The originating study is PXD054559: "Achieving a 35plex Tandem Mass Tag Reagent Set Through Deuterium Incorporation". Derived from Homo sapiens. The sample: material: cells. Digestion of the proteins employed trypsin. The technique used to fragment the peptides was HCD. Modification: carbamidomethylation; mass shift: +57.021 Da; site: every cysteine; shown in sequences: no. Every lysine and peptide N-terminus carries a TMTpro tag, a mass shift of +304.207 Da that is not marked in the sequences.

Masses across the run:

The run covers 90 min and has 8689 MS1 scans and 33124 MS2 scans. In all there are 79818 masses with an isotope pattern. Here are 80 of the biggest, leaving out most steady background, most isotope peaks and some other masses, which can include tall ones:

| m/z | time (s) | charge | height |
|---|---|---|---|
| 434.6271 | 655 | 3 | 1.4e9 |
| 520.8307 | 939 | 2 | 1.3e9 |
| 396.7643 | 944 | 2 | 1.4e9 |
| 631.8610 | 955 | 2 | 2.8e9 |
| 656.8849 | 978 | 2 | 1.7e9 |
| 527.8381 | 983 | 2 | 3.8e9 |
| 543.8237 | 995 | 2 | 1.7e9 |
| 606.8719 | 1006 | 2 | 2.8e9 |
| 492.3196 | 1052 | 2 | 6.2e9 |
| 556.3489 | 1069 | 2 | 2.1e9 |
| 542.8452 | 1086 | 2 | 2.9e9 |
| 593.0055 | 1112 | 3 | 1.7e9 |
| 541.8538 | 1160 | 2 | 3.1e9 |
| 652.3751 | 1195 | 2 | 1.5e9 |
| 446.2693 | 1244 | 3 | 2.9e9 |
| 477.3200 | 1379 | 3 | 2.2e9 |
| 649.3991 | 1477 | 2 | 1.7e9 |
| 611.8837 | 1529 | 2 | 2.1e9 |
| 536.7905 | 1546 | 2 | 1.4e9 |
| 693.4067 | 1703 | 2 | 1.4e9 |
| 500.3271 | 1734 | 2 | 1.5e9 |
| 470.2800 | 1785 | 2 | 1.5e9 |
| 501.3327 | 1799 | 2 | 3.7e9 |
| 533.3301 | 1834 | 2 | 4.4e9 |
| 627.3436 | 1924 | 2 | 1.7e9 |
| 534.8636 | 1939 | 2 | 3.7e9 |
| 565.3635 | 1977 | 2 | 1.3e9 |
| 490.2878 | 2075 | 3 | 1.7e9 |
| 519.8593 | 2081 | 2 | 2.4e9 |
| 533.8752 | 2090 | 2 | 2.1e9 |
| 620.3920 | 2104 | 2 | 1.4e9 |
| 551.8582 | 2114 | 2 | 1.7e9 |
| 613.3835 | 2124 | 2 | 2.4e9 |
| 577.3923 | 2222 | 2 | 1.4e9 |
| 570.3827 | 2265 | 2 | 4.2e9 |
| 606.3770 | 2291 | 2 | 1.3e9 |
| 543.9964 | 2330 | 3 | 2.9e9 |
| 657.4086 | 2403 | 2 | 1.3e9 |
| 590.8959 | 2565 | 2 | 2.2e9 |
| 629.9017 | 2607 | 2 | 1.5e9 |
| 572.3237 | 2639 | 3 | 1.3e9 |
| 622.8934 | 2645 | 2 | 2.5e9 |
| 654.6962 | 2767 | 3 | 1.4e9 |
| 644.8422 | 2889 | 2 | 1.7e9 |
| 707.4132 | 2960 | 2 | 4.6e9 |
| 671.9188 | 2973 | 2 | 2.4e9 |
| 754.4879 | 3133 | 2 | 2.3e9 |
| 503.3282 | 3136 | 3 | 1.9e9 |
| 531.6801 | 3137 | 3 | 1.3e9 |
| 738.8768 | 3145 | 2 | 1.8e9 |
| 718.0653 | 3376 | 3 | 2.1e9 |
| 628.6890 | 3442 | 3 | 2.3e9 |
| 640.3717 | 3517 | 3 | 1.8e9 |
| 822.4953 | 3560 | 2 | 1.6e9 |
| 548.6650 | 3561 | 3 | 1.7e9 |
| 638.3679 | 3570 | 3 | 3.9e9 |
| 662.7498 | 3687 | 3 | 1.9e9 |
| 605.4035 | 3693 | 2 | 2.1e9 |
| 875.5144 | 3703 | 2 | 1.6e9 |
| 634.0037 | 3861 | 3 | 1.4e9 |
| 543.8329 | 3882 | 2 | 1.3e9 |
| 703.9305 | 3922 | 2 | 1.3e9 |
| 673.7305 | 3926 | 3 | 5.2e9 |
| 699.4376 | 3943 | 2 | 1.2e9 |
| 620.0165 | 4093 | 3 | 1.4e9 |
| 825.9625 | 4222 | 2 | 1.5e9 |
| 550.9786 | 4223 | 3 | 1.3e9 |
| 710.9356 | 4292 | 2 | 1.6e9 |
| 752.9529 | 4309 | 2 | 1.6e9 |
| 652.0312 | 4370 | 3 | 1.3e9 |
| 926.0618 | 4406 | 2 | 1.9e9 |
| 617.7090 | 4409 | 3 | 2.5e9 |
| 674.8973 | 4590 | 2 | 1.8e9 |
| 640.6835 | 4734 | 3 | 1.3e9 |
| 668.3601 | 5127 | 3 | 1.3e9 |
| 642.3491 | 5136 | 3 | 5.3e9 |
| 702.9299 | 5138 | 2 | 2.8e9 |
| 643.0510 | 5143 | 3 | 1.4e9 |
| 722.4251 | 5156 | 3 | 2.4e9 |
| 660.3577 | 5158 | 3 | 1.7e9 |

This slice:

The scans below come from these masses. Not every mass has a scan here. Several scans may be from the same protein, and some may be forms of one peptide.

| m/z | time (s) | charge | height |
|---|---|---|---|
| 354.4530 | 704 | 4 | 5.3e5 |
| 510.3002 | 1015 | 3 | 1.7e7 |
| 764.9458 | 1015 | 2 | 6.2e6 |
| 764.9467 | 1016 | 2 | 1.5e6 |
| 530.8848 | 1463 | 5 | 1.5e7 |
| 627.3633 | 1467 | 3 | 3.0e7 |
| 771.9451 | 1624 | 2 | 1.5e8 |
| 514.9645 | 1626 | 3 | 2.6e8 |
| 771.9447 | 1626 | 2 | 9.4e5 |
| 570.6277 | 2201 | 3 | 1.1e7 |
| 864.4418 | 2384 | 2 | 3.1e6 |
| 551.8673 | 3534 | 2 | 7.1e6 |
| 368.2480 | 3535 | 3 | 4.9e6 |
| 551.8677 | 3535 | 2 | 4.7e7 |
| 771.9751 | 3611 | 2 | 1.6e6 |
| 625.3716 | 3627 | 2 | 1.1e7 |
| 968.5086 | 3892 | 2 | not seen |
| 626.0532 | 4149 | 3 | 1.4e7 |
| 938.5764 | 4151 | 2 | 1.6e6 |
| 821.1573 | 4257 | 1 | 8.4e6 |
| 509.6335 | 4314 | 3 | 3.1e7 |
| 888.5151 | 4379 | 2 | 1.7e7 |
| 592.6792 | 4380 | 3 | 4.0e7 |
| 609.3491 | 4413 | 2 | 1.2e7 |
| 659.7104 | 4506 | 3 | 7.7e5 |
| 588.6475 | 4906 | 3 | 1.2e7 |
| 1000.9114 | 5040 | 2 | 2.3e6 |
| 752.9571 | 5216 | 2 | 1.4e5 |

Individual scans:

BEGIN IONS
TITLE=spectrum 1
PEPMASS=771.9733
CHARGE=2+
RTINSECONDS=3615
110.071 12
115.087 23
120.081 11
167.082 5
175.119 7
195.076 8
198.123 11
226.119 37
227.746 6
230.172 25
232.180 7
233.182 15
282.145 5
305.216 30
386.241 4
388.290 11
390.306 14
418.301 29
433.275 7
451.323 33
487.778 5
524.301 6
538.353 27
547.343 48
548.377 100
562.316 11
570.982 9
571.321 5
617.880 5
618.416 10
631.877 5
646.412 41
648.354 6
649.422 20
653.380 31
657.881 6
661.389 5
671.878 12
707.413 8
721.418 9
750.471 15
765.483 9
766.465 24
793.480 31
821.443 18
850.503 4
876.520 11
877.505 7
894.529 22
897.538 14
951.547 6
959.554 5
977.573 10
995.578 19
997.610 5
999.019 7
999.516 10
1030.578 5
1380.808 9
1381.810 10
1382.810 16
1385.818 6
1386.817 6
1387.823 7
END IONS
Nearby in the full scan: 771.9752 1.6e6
What each peak is: 451.323: y1 +K, 548.377: y2 +P, 649.422: y3 +T, 750.471: y4 +T, 897.538: y5 +F, 418.301: b1 +L, 547.343: b2 +E, 646.412: b3 +V, 793.480: b4 +F, 894.529: b5 +T, 995.578: b6 +T, 876.520: b5-H2O, 977.573: b6-H2O, 390.306: a1, 618.416: a3, 765.483: a4, 120.081: F immonium, 305.216: whole tag
Proposed peptide: LEVFTTPK
Confidence: confident, 99%
From: Protein ELYS (AHCTF1, Q8WYP5)

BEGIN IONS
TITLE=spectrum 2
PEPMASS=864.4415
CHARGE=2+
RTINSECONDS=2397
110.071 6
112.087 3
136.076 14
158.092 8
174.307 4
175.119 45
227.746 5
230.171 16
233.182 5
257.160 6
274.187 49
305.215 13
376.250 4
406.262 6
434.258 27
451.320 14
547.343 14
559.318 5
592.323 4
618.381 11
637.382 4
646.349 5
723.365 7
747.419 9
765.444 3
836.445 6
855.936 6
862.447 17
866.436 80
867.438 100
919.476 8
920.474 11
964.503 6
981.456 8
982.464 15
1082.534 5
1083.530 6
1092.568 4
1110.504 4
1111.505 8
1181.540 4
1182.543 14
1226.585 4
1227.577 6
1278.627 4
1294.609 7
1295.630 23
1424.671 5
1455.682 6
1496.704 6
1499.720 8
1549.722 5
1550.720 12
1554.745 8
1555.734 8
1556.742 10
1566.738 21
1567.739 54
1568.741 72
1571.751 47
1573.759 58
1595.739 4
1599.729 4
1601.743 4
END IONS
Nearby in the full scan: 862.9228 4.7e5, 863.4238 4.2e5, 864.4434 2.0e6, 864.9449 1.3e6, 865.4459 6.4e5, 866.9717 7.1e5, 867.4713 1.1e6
What each peak is: 175.119: y1 +R, 274.187: y2 +V, 559.318: y5 +GVE, 646.349: y6 +S, 866.436: y8 +GY, 981.456: y9 +D, 1110.504: y10 +E, 1181.540: y11 +A, 434.258: b1 +E, 547.343: b2 +L, 618.381: b3 +A, 747.419: b4 +E, 862.447: b5 +D, 919.476: b6 +G, 1082.534: b7 +Y, 1226.585: b9 +SG, 158.092: y1-NH3, 257.160: y2-NH3, 406.262: a1, 855.936: precursor-NH3++, 112.087: R-NH3 immonium, 136.076: Y immonium, 305.215: whole tag, 1083.530: b7 13C
Proposed peptide: ELAEDGYSGVEVR
Confidence: confident, 99%
From: Small ribosomal subunit protein uS3 (RPS3, P23396)

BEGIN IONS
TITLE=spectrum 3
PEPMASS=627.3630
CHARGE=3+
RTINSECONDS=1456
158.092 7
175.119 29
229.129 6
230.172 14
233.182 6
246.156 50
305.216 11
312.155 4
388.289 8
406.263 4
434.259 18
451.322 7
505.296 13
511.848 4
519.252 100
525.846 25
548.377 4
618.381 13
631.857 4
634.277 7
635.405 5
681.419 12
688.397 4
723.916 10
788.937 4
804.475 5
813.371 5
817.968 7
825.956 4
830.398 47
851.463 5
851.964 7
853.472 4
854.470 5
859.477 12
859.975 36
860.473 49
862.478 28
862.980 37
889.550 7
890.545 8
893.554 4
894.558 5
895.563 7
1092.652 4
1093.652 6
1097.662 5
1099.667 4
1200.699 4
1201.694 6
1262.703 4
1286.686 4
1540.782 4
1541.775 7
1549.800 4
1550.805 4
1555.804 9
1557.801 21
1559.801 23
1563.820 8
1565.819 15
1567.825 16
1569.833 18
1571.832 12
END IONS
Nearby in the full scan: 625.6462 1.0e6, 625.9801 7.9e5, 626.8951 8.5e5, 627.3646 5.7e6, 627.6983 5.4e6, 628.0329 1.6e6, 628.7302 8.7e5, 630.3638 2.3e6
What each peak is: 175.119: y1 +R, 246.156: y2 +A, 519.252: y5 +SGE, 634.277: y6 +D, 830.398: y8 +PV, 1262.703: y9 +K, 631.857: y9++, 688.397: y10++ +L, 723.916: y11++ +A, 434.259: b1 +E, 505.296: b2 +A, 618.381: b3 +L, 525.846: b4++ +K, 681.419: b7++ +PVD, 817.968: b10++ +SGE, 158.092: y1-NH3, 229.129: y2-NH3, 813.371: y8-NH3, 406.263: a1, 312.155: internal PVD, 305.216: whole tag
Proposed peptide: EALKPVDSGEAR
Confidence: confident, 99%
From: Elongator complex protein 6 (ELP6, Q0PNE2)

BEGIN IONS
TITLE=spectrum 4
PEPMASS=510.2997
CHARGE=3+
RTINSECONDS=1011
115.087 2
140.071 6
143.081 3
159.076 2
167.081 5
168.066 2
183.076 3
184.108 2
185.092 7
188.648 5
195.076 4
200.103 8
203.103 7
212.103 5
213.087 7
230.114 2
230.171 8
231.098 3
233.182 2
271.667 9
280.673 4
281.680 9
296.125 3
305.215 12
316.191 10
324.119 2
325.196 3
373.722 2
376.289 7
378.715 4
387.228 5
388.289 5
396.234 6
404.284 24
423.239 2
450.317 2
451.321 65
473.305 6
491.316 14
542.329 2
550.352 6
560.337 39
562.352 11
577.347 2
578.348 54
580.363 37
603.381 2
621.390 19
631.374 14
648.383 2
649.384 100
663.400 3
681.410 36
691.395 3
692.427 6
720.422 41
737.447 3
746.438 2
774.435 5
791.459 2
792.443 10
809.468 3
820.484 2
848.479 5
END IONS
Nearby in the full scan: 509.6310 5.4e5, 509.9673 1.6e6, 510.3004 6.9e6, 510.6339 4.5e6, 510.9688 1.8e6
What each peak is: 451.321: y1 +K, 580.363: y2 +E, 681.410: y3 +T, 809.468: y4 +Q, 404.284: b1 +V, 491.316: b2 +S, 578.348: b3 +S, 649.384: b4 +A, 720.422: b5 +A, 848.479: b6 +Q, 562.352: y2-H2O, 281.680: y2-H2O++, 663.400: y3-H2O, 791.459: y4-H2O, 792.443: y4-NH3, 396.234: y4-H2O++, 473.305: b2-H2O, 560.337: b3-H2O, 631.374: b4-H2O, 376.289: a1, 550.352: a3, 621.390: a4, 692.427: a5, 820.484: a6, 115.087: internal AA-CO, 143.081: internal AA, 159.076: internal SA, 200.103: internal AQ, 203.103: internal TE-CO, 212.103: internal QT-H2O, 213.087: internal TE-H2O, 230.114: internal QT, 231.098: internal TE, 305.215: whole tag
Proposed peptide: VSSAAQTEK
Confidence: confident, 99%
From: Glutaryl-CoA dehydrogenase, mitochondrial (GCDH, Q92947)

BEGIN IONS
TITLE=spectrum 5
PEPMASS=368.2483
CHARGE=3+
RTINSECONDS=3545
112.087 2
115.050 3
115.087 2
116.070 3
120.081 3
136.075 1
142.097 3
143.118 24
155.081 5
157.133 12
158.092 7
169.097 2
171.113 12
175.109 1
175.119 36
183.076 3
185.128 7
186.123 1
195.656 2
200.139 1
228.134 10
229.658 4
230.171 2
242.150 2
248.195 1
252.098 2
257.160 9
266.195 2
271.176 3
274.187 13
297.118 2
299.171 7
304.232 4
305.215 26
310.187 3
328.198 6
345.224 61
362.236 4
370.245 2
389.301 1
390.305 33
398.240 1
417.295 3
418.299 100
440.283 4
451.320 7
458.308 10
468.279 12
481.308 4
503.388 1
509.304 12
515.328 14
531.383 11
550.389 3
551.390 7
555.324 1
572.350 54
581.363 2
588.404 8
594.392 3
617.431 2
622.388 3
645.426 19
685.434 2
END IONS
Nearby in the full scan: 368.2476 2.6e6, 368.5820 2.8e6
What each peak is: 175.119: y1 +R, 274.187: y2 +V, 345.224: y3 +A, 458.308: y4 +L, 229.658: y4++, 515.328: y5 +G, 572.350: y6 +G, 685.434: y7 +L, 418.299: b1 +L, 531.383: b2 +L, 588.404: b3 +G, 645.426: b4 +G, 158.092: y1-NH3, 257.160: y2-NH3, 328.198: y3-NH3, 555.324: y6-NH3, 390.305: a1, 503.388: a2, 617.431: a4, 115.050: internal GG, 143.118: internal LG-CO, 157.133: internal LA-CO, 171.113: internal LG, 185.128: internal LA, 228.134: internal LGG, 242.150: internal GLA, 299.171: internal GGLA, 112.087: R-NH3 immonium, 305.215: whole tag
Proposed peptide: LLGGLAVR
Confidence: confident, 99%
From: Small ribosomal subunit protein uS3 (RPS3, P23396)

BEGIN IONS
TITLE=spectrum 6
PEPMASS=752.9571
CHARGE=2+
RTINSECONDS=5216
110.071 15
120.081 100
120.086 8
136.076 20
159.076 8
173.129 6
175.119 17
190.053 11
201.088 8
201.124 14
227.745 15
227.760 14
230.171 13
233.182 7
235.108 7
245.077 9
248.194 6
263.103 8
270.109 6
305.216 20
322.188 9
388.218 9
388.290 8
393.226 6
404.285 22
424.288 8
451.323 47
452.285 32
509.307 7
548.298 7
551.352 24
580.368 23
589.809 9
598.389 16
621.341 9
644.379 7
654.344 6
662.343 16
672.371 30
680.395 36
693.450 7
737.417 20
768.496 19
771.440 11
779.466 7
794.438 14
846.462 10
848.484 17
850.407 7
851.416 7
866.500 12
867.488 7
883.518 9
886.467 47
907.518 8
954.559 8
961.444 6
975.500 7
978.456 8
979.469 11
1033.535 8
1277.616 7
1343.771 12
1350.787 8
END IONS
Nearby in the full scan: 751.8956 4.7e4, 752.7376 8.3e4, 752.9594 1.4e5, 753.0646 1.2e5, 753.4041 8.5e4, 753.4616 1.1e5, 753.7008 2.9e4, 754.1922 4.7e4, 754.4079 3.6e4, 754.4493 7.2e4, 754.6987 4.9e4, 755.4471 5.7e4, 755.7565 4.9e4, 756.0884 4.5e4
What each peak is: 451.323: y1 +K, 598.389: y2 +F, 768.496: y4 +GI, 883.518: y5 +D, 954.559: y6 +A, 452.285: b1 +F, 551.352: b2 +V, 737.417: b4 +AD, 794.438: b5 +G, 907.518: b6 +I, 866.500: y5-NH3, 424.288: a1, 120.081: F immonium, 305.216: whole tag
Proposed peptide: FVADGIFK
Confidence: confident, 99%
From: Small ribosomal subunit protein uS3 (RPS3, P23396)

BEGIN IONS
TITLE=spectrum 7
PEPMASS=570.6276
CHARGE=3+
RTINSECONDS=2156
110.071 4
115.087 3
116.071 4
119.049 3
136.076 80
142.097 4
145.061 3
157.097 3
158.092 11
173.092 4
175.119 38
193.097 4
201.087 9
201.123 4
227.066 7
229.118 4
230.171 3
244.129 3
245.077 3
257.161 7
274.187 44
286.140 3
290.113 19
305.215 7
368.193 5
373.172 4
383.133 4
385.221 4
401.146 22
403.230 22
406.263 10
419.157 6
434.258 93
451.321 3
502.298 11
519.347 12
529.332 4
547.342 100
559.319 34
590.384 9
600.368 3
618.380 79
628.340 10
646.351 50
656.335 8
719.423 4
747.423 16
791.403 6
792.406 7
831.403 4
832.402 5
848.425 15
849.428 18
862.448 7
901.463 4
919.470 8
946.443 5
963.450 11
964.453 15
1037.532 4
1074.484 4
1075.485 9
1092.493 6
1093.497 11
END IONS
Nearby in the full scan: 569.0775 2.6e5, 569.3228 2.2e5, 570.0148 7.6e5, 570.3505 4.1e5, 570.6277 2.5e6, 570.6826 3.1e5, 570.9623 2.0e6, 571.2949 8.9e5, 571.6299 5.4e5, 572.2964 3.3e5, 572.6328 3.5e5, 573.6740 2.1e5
What each peak is: 175.119: y1 +R, 274.187: y2 +V, 403.230: y3 +E, 502.298: y4 +V, 559.319: y5 +G, 628.340: y6 +S[-18.0106], 791.403: y7 +Y, 848.425: y8 +G, 963.450: y9 +D, 1092.493: y10 +E, 434.258: b1 +E, 547.342: b2 +L, 618.380: b3 +A, 747.423: b4 +E, 862.448: b5 +D, 919.470: b6 +G, 158.092: y1-NH3, 257.161: y2-NH3, 385.221: y3-H2O, 831.403: y8-NH3, 1074.484: y10-H2O, 529.332: b2-H2O, 600.368: b3-H2O, 901.463: b6-H2O, 406.263: a1, 519.347: a2, 590.384: a3, 719.423: a4, 157.097: internal GV, 173.092: internal AE-CO, 201.087: internal AE, 201.123: internal VE-CO, 227.066: internal ED-H2O, 229.118: internal VE, 245.077: internal ED, 286.140: internal GVE, 290.113: internal GYS[-18.0106], 136.076: Y immonium, 305.215: whole tag
Proposed peptide: ELAEDGYS[-18.0106]GVEVR
Confidence: unlikely, 35%
From: Small ribosomal subunit protein uS3 (RPS3, P23396), if the peptide is right

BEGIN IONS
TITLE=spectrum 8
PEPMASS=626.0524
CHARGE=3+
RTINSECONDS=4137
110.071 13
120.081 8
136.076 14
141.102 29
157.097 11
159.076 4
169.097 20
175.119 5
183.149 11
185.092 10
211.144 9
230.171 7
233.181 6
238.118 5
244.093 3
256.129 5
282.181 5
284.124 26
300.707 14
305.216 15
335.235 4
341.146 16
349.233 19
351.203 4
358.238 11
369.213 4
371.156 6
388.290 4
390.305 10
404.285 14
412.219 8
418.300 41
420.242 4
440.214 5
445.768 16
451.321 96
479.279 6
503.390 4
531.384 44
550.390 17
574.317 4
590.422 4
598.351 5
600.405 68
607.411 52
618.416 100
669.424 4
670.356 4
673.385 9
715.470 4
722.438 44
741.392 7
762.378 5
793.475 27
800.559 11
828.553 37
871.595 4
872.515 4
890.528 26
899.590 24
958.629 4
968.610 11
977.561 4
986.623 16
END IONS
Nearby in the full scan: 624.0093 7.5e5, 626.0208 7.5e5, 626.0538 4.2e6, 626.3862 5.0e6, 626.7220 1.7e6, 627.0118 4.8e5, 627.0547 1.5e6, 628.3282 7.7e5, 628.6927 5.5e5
What each peak is: 451.321: y1 +K, 550.390: y2 +V, 607.411: y3 +G, 722.438: y4 +D, 793.475: y5 +A, 890.528: y6 +P, 445.768: y6++, 977.561: y7 +S, 673.385: y11++, 418.300: b1 +L, 531.384: b2 +I, 618.416: b3 +S, 715.470: b4 +P, 828.553: b5 +L, 899.590: b6 +A, 986.623: b7 +S, 872.515: y6-H2O, 600.405: b3-H2O, 968.610: b7-H2O, 390.305: a1, 503.390: a2, 590.422: a3, 800.559: a5, 871.595: a6, 958.629: a7, 141.102: internal PA-CO, 157.097: internal GV, 159.076: internal AS, 169.097: internal PA, 183.149: internal PL-CO, 185.092: internal SP, 211.144: internal PL, 238.118: internal ASP-H2O, 244.093: internal ADG, 256.129: internal ASP, 282.181: internal PLA, 284.124: internal PAD, 341.146: internal PADG, 369.213: internal SPLA, 371.156: internal SPAD, 440.214: internal PADGV, 305.216: whole tag
Proposed peptide: LISPLASPADGVK
Confidence: confident, 99%
From: Protein ELYS (AHCTF1, Q8WYP5)

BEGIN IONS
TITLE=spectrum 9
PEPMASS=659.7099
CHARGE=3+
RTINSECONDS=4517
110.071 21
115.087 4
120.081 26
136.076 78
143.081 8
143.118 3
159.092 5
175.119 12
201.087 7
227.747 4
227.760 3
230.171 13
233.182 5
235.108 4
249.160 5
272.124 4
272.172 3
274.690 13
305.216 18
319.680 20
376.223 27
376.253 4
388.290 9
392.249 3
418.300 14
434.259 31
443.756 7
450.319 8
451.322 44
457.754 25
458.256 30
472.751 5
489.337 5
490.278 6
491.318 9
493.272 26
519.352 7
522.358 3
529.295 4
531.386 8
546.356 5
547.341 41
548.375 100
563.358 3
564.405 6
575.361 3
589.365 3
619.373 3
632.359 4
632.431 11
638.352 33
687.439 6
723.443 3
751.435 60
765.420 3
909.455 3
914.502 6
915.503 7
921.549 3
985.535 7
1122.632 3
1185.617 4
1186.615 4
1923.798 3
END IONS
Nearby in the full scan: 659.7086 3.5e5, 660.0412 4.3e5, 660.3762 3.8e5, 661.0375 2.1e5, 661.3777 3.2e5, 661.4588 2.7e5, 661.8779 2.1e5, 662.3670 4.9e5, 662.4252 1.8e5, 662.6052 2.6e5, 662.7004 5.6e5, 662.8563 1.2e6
What each peak is: 451.322: y1 +K, 548.375: y2 +P, 274.690: y2++, 921.549: y5 +EMI, 529.295: y11+++, 392.249: b1 +S, 491.318: b2 +V, 638.352: b3 +M[+15.9949], 751.435: b4 +L, 914.502: b5 +Y, 985.535: b6 +A, 1185.617: b8 +AE, 687.439: b4-CH4SO, 723.443: a4, 115.087: internal AA-CO, 143.081: internal AA, 201.087: internal AE, 235.108: internal YA, 272.124: internal AAE, 136.076: Y immonium, 305.216: whole tag, 915.503: b5 13C, 1186.615: b8 13C
Proposed peptide: SVM[+15.9949]LYAAEMIPK
Confidence: confident, 99%
From: Signal recognition particle 19 kDa protein (SRP19, P09132)

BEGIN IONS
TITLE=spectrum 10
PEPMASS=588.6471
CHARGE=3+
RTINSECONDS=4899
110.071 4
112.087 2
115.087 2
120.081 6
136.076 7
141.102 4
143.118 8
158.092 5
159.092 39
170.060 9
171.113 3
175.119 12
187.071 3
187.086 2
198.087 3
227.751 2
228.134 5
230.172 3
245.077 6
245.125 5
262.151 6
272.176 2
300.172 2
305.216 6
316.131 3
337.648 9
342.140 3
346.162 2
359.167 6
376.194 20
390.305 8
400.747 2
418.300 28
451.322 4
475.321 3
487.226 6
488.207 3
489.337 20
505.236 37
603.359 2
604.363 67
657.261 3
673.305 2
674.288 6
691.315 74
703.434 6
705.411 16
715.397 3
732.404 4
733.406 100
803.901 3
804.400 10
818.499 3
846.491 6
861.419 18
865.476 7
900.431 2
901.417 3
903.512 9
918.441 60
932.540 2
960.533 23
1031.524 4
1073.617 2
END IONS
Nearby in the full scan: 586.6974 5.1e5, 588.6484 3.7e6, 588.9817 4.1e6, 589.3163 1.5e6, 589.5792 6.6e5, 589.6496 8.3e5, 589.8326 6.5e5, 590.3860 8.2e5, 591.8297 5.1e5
What each peak is: 175.119: y1 +R, 262.151: y2 +S, 376.194: y3 +N, 505.236: y4 +E, 691.315: y5 +W, 346.162: y5++, 804.400: y6 +L, 861.419: y7 +G, 918.441: y8 +G, 1031.524: y9 +L, 418.300: b1 +L, 489.337: b2 +A, 604.363: b3 +D, 733.406: b4 +E, 846.491: b5 +L, 903.512: b6 +G, 960.533: b7 +G, 1073.617: b8 +L, 158.092: y1-NH3, 245.125: y2-NH3, 359.167: y3-NH3, 487.226: y4-H2O, 488.207: y4-NH3, 673.305: y5-H2O, 674.288: y5-NH3, 337.648: y5-NH3++, 900.431: y8-H2O, 901.417: y8-NH3, 715.397: b4-H2O, 390.305: a1, 705.411: a4, 818.499: a5, 932.540: a7, 143.118: internal LG-CO, 171.113: internal LG, 187.071: internal AD, 228.134: internal LGG, 245.077: internal DE, 272.176: internal LW-CO, 300.172: internal LW, 316.131: internal WE, 112.087: R-NH3 immonium, 159.092: W immonium, 305.216: whole tag
Proposed peptide: LADELGGLWENSR
Confidence: confident, 99%
From: Speckle-type POZ protein (SPOP, O43791)

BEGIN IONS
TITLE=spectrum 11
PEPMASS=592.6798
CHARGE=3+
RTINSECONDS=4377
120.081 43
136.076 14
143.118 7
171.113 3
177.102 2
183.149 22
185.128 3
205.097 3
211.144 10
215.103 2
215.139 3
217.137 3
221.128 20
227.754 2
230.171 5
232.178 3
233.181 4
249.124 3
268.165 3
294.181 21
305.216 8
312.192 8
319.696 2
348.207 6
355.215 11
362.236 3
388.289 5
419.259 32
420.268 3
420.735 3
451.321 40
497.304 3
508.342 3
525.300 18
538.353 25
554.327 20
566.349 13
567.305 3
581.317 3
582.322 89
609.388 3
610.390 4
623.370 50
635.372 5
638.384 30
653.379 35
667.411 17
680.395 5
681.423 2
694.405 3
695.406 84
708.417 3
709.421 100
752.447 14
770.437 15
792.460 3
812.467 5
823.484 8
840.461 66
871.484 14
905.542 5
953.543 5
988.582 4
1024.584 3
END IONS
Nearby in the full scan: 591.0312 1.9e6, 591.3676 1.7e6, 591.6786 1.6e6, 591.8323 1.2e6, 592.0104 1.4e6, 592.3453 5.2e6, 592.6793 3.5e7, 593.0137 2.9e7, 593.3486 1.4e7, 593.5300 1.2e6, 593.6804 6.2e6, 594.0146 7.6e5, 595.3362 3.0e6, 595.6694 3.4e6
What each peak is: 451.321: y1 +K, 538.353: y2 +S, 653.379: y3 +D, 752.447: y4 +V, 823.484: y5 +A, 362.236: b1 +G, 525.300: b2 +Y, 638.384: b3 +I, 709.421: b4 +A, 840.461: b5 +M, 953.543: b6 +L, 1024.584: b7 +A, 635.372: y3-H2O, 497.304: a2, 610.390: a3, 681.423: a4, 812.467: a5, 136.076: Y immonium, 305.216: whole tag
Proposed peptide: GYIAMLAVDSK
Confidence: confident, 99%
From: N-alpha-acetyltransferase 30 (NAA30, Q147X3)

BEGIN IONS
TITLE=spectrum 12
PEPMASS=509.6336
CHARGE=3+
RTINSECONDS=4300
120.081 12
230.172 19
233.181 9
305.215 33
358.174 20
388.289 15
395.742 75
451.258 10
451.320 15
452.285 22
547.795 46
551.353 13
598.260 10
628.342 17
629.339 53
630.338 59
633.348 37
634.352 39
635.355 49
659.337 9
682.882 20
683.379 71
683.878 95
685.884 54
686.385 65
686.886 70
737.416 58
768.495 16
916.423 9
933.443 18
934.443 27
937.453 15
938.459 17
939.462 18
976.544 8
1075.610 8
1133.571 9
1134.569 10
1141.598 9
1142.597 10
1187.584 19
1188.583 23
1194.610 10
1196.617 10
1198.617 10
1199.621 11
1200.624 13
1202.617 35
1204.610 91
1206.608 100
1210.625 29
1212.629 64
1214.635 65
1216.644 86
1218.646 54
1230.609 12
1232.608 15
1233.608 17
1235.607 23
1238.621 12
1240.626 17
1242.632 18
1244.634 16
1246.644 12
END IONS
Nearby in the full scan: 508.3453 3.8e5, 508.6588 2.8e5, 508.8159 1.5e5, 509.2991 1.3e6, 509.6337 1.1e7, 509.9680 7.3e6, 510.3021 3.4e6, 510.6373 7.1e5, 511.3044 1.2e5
What each peak is: 451.320: y1 +K, 768.495: y4 +GIF, 976.544: y6 +AD[+21.9819], 1075.610: y7 +V, 452.285: b1 +F, 551.353: b2 +V, 120.081: F immonium, 305.215: whole tag
Proposed peptide: FVADGIFK + a sodium ion in place of a proton (+21.982 Da) (site open)
Confidence: possible, 40%
From: Small ribosomal subunit protein uS3 (RPS3, P23396), if the peptide is right

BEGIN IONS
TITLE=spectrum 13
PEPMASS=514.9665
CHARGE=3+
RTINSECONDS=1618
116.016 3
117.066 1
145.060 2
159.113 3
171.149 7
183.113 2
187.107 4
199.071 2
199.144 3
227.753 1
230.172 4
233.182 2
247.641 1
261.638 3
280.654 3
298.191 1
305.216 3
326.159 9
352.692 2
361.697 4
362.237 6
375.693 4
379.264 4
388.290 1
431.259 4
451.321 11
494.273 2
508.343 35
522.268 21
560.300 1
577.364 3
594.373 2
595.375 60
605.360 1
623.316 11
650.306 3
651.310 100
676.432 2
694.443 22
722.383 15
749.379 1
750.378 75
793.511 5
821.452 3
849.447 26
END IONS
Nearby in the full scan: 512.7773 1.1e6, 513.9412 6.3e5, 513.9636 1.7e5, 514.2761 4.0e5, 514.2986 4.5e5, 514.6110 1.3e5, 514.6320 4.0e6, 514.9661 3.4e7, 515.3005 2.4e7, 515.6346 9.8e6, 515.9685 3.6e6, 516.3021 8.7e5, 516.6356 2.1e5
What each peak is: 451.321: y1 +K, 508.343: y2 +G, 595.375: y3 +S, 298.191: y3++, 694.443: y4 +V, 793.511: y5 +V, 362.237: b1 +G, 522.268: b2 +C, 651.310: b3 +E, 750.378: b4 +V, 849.447: b5 +V, 577.364: y3-H2O, 676.432: y4-H2O, 494.273: a2, 623.316: a3, 722.383: a4, 821.452: a5, 117.066: internal SG-CO, 145.060: internal SG, 159.113: internal VS-CO, 171.149: internal VV-CO, 187.107: internal VS, 199.144: internal VV, 305.216: whole tag
Proposed peptide: GCEVVVSGK
Confidence: confident, 99%
From: Small ribosomal subunit protein uS3 (RPS3, P23396)

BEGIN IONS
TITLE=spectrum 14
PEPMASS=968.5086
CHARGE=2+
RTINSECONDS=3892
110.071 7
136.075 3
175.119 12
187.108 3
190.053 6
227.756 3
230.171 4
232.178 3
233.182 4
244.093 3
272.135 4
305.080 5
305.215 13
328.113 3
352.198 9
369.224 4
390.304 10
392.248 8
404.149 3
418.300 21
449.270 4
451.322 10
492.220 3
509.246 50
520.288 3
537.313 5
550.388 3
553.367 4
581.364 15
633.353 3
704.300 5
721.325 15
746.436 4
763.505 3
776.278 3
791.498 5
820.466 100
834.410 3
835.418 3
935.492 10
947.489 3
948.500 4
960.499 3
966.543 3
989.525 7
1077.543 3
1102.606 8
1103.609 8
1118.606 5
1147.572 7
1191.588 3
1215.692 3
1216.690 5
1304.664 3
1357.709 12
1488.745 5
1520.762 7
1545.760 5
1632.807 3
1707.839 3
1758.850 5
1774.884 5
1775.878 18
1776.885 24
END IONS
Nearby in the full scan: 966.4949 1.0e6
What each peak is: 175.119: y1 +R, 509.246: y4 +GYN, 721.325: y6 +PD, 834.410: y7 +I, 947.489: y8 +L, 392.248: b1 +S, 449.270: b2 +G, 633.353: b4 +PS, 746.436: b5 +L, 989.525: b7 +NE, 1102.606: b8 +L, 1215.692: b9 +I, 272.135: y2-NH3, 492.220: y4-NH3, 704.300: y6-NH3, 136.075: Y immonium, 305.215: whole tag, 835.418: y7 13C, 1103.609: b8 13C
Proposed peptide: SGPSLNELIPDGYNR
Confidence: confident, 99%
From: Protein ELYS (AHCTF1, Q8WYP5)

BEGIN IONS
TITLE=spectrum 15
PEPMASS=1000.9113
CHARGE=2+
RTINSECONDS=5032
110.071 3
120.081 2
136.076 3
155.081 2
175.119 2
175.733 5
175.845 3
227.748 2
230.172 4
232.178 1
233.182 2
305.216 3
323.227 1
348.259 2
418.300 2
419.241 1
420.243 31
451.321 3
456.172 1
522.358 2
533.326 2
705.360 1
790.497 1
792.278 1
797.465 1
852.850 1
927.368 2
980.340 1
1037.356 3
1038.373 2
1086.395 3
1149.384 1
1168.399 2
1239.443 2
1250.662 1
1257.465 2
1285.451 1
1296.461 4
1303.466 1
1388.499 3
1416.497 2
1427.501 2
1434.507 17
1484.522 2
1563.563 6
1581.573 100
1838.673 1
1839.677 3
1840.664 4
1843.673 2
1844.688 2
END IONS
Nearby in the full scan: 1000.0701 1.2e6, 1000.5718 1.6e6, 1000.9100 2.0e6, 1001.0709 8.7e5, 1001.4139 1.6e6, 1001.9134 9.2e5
What each peak is: nothing assigned
Proposed peptide: none found

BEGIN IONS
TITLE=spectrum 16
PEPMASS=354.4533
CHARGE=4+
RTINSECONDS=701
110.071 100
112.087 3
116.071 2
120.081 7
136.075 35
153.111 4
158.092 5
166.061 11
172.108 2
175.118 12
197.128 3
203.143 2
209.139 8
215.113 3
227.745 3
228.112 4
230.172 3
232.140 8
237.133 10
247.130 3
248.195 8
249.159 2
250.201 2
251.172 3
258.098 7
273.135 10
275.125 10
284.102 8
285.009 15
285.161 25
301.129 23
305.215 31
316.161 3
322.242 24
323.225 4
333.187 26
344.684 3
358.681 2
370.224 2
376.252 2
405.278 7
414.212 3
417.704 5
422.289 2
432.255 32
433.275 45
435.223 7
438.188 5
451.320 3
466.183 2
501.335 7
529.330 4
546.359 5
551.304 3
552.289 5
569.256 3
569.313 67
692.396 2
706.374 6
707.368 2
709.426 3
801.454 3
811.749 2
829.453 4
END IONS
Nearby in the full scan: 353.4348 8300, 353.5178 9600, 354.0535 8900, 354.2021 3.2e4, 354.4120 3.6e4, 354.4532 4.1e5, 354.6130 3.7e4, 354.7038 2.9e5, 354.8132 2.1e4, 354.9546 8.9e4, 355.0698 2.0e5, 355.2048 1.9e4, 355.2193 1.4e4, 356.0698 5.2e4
What each peak is: 175.118: y1 +R, 232.140: y2 +G, 333.187: y3 +T, 432.255: y4 +V, 569.313: y5 +H, 285.161: y5++, 706.374: y6 +H, 435.223: y7++ +Y, 433.275: b1 +Q, 546.359: b2 +I, 709.426: b3 +Y, 158.092: y1-NH3, 215.113: y2-NH3, 316.161: y3-NH3, 551.304: y5-H2O, 552.289: y5-NH3, 344.684: y6-H2O++, 529.330: b2-NH3, 692.396: b3-NH3, 829.453: b4-NH3, 405.278: a1, 209.139: internal HV-CO, 237.133: internal HV, 247.130: internal HH-CO, 273.135: internal YH-CO, 275.125: internal HH, 301.129: internal YH, 414.212: internal IYH, 438.188: internal YHH, 110.071: H immonium, 112.087: R-NH3 immonium, 136.075: Y immonium, 305.215: whole tag
Proposed peptide: QIYHHVTGR
Confidence: confident, 99%
From: Deoxyribose-phosphate aldolase (DERA, Q9Y315)

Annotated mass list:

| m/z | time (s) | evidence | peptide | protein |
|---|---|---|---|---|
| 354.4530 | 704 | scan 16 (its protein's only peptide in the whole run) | QIYHHVTGR | DERA (rests on one peptide) |
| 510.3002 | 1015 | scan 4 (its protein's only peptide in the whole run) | VSSAAQTEK | GCDH (rests on one peptide) |
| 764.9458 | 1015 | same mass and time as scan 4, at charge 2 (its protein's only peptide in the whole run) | VSSAAQTEK | GCDH (rests on one peptide) |
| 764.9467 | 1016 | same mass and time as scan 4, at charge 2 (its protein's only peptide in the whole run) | VSSAAQTEK | GCDH (rests on one peptide) |
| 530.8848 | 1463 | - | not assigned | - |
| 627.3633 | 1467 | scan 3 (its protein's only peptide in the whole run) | EALKPVDSGEAR | ELP6 (rests on one peptide) |
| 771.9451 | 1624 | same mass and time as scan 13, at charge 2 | GCEVVVSGK | RPS3 |
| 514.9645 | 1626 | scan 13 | GCEVVVSGK | RPS3 |
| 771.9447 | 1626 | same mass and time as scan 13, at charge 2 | GCEVVVSGK | RPS3 |
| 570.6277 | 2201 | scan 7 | ELAEDGYS[-18.0106]GVEVR (only a guess) | RPS3, if the peptide is right |
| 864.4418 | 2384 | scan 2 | ELAEDGYSGVEVR | RPS3 |
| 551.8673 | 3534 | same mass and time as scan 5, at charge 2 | LLGGLAVR | RPS3 |
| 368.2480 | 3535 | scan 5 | LLGGLAVR | RPS3 |
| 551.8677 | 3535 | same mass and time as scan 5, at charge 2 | LLGGLAVR | RPS3 |
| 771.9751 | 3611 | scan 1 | LEVFTTPK | AHCTF1 |
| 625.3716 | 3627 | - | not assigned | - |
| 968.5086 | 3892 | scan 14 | SGPSLNELIPDGYNR | AHCTF1 |
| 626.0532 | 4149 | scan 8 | LISPLASPADGVK | AHCTF1 |
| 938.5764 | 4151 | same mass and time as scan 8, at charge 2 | LISPLASPADGVK | AHCTF1 |
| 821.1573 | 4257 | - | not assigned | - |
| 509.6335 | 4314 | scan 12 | FVADGIFK, carrying a sodium ion in place of a proton (+21.982 Da) at an undetermined site (only a guess) | RPS3, if the peptide is right |
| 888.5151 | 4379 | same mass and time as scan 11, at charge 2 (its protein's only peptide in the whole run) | GYIAMLAVDSK | NAA30 (rests on one peptide) |
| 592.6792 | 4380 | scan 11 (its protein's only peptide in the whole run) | GYIAMLAVDSK | NAA30 (rests on one peptide) |
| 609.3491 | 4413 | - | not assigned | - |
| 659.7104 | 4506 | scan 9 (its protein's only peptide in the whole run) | SVM[+15.9949]LYAAEMIPK | SRP19 (rests on one peptide) |
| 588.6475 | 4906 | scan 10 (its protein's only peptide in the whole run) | LADELGGLWENSR | SPOP (rests on one peptide) |
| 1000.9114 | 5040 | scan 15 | not assigned | - |
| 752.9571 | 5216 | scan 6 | FVADGIFK | RPS3 |

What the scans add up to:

- Scans 1, 8 and 14: 3 peptides of Protein ELYS (AHCTF1, Q8WYP5). These scans cover residues 506-520, 1252-1259 and 2220-2232 of its 2266 residues.
- Scans 2, 5, 6 and 13: 4 peptides of Small ribosomal subunit protein uS3 (RPS3, P23396). These scans cover residues 11-18, 28-40, 109-116 and 133-141 of its 243 residues. Scans 7 and 12 may belong here too.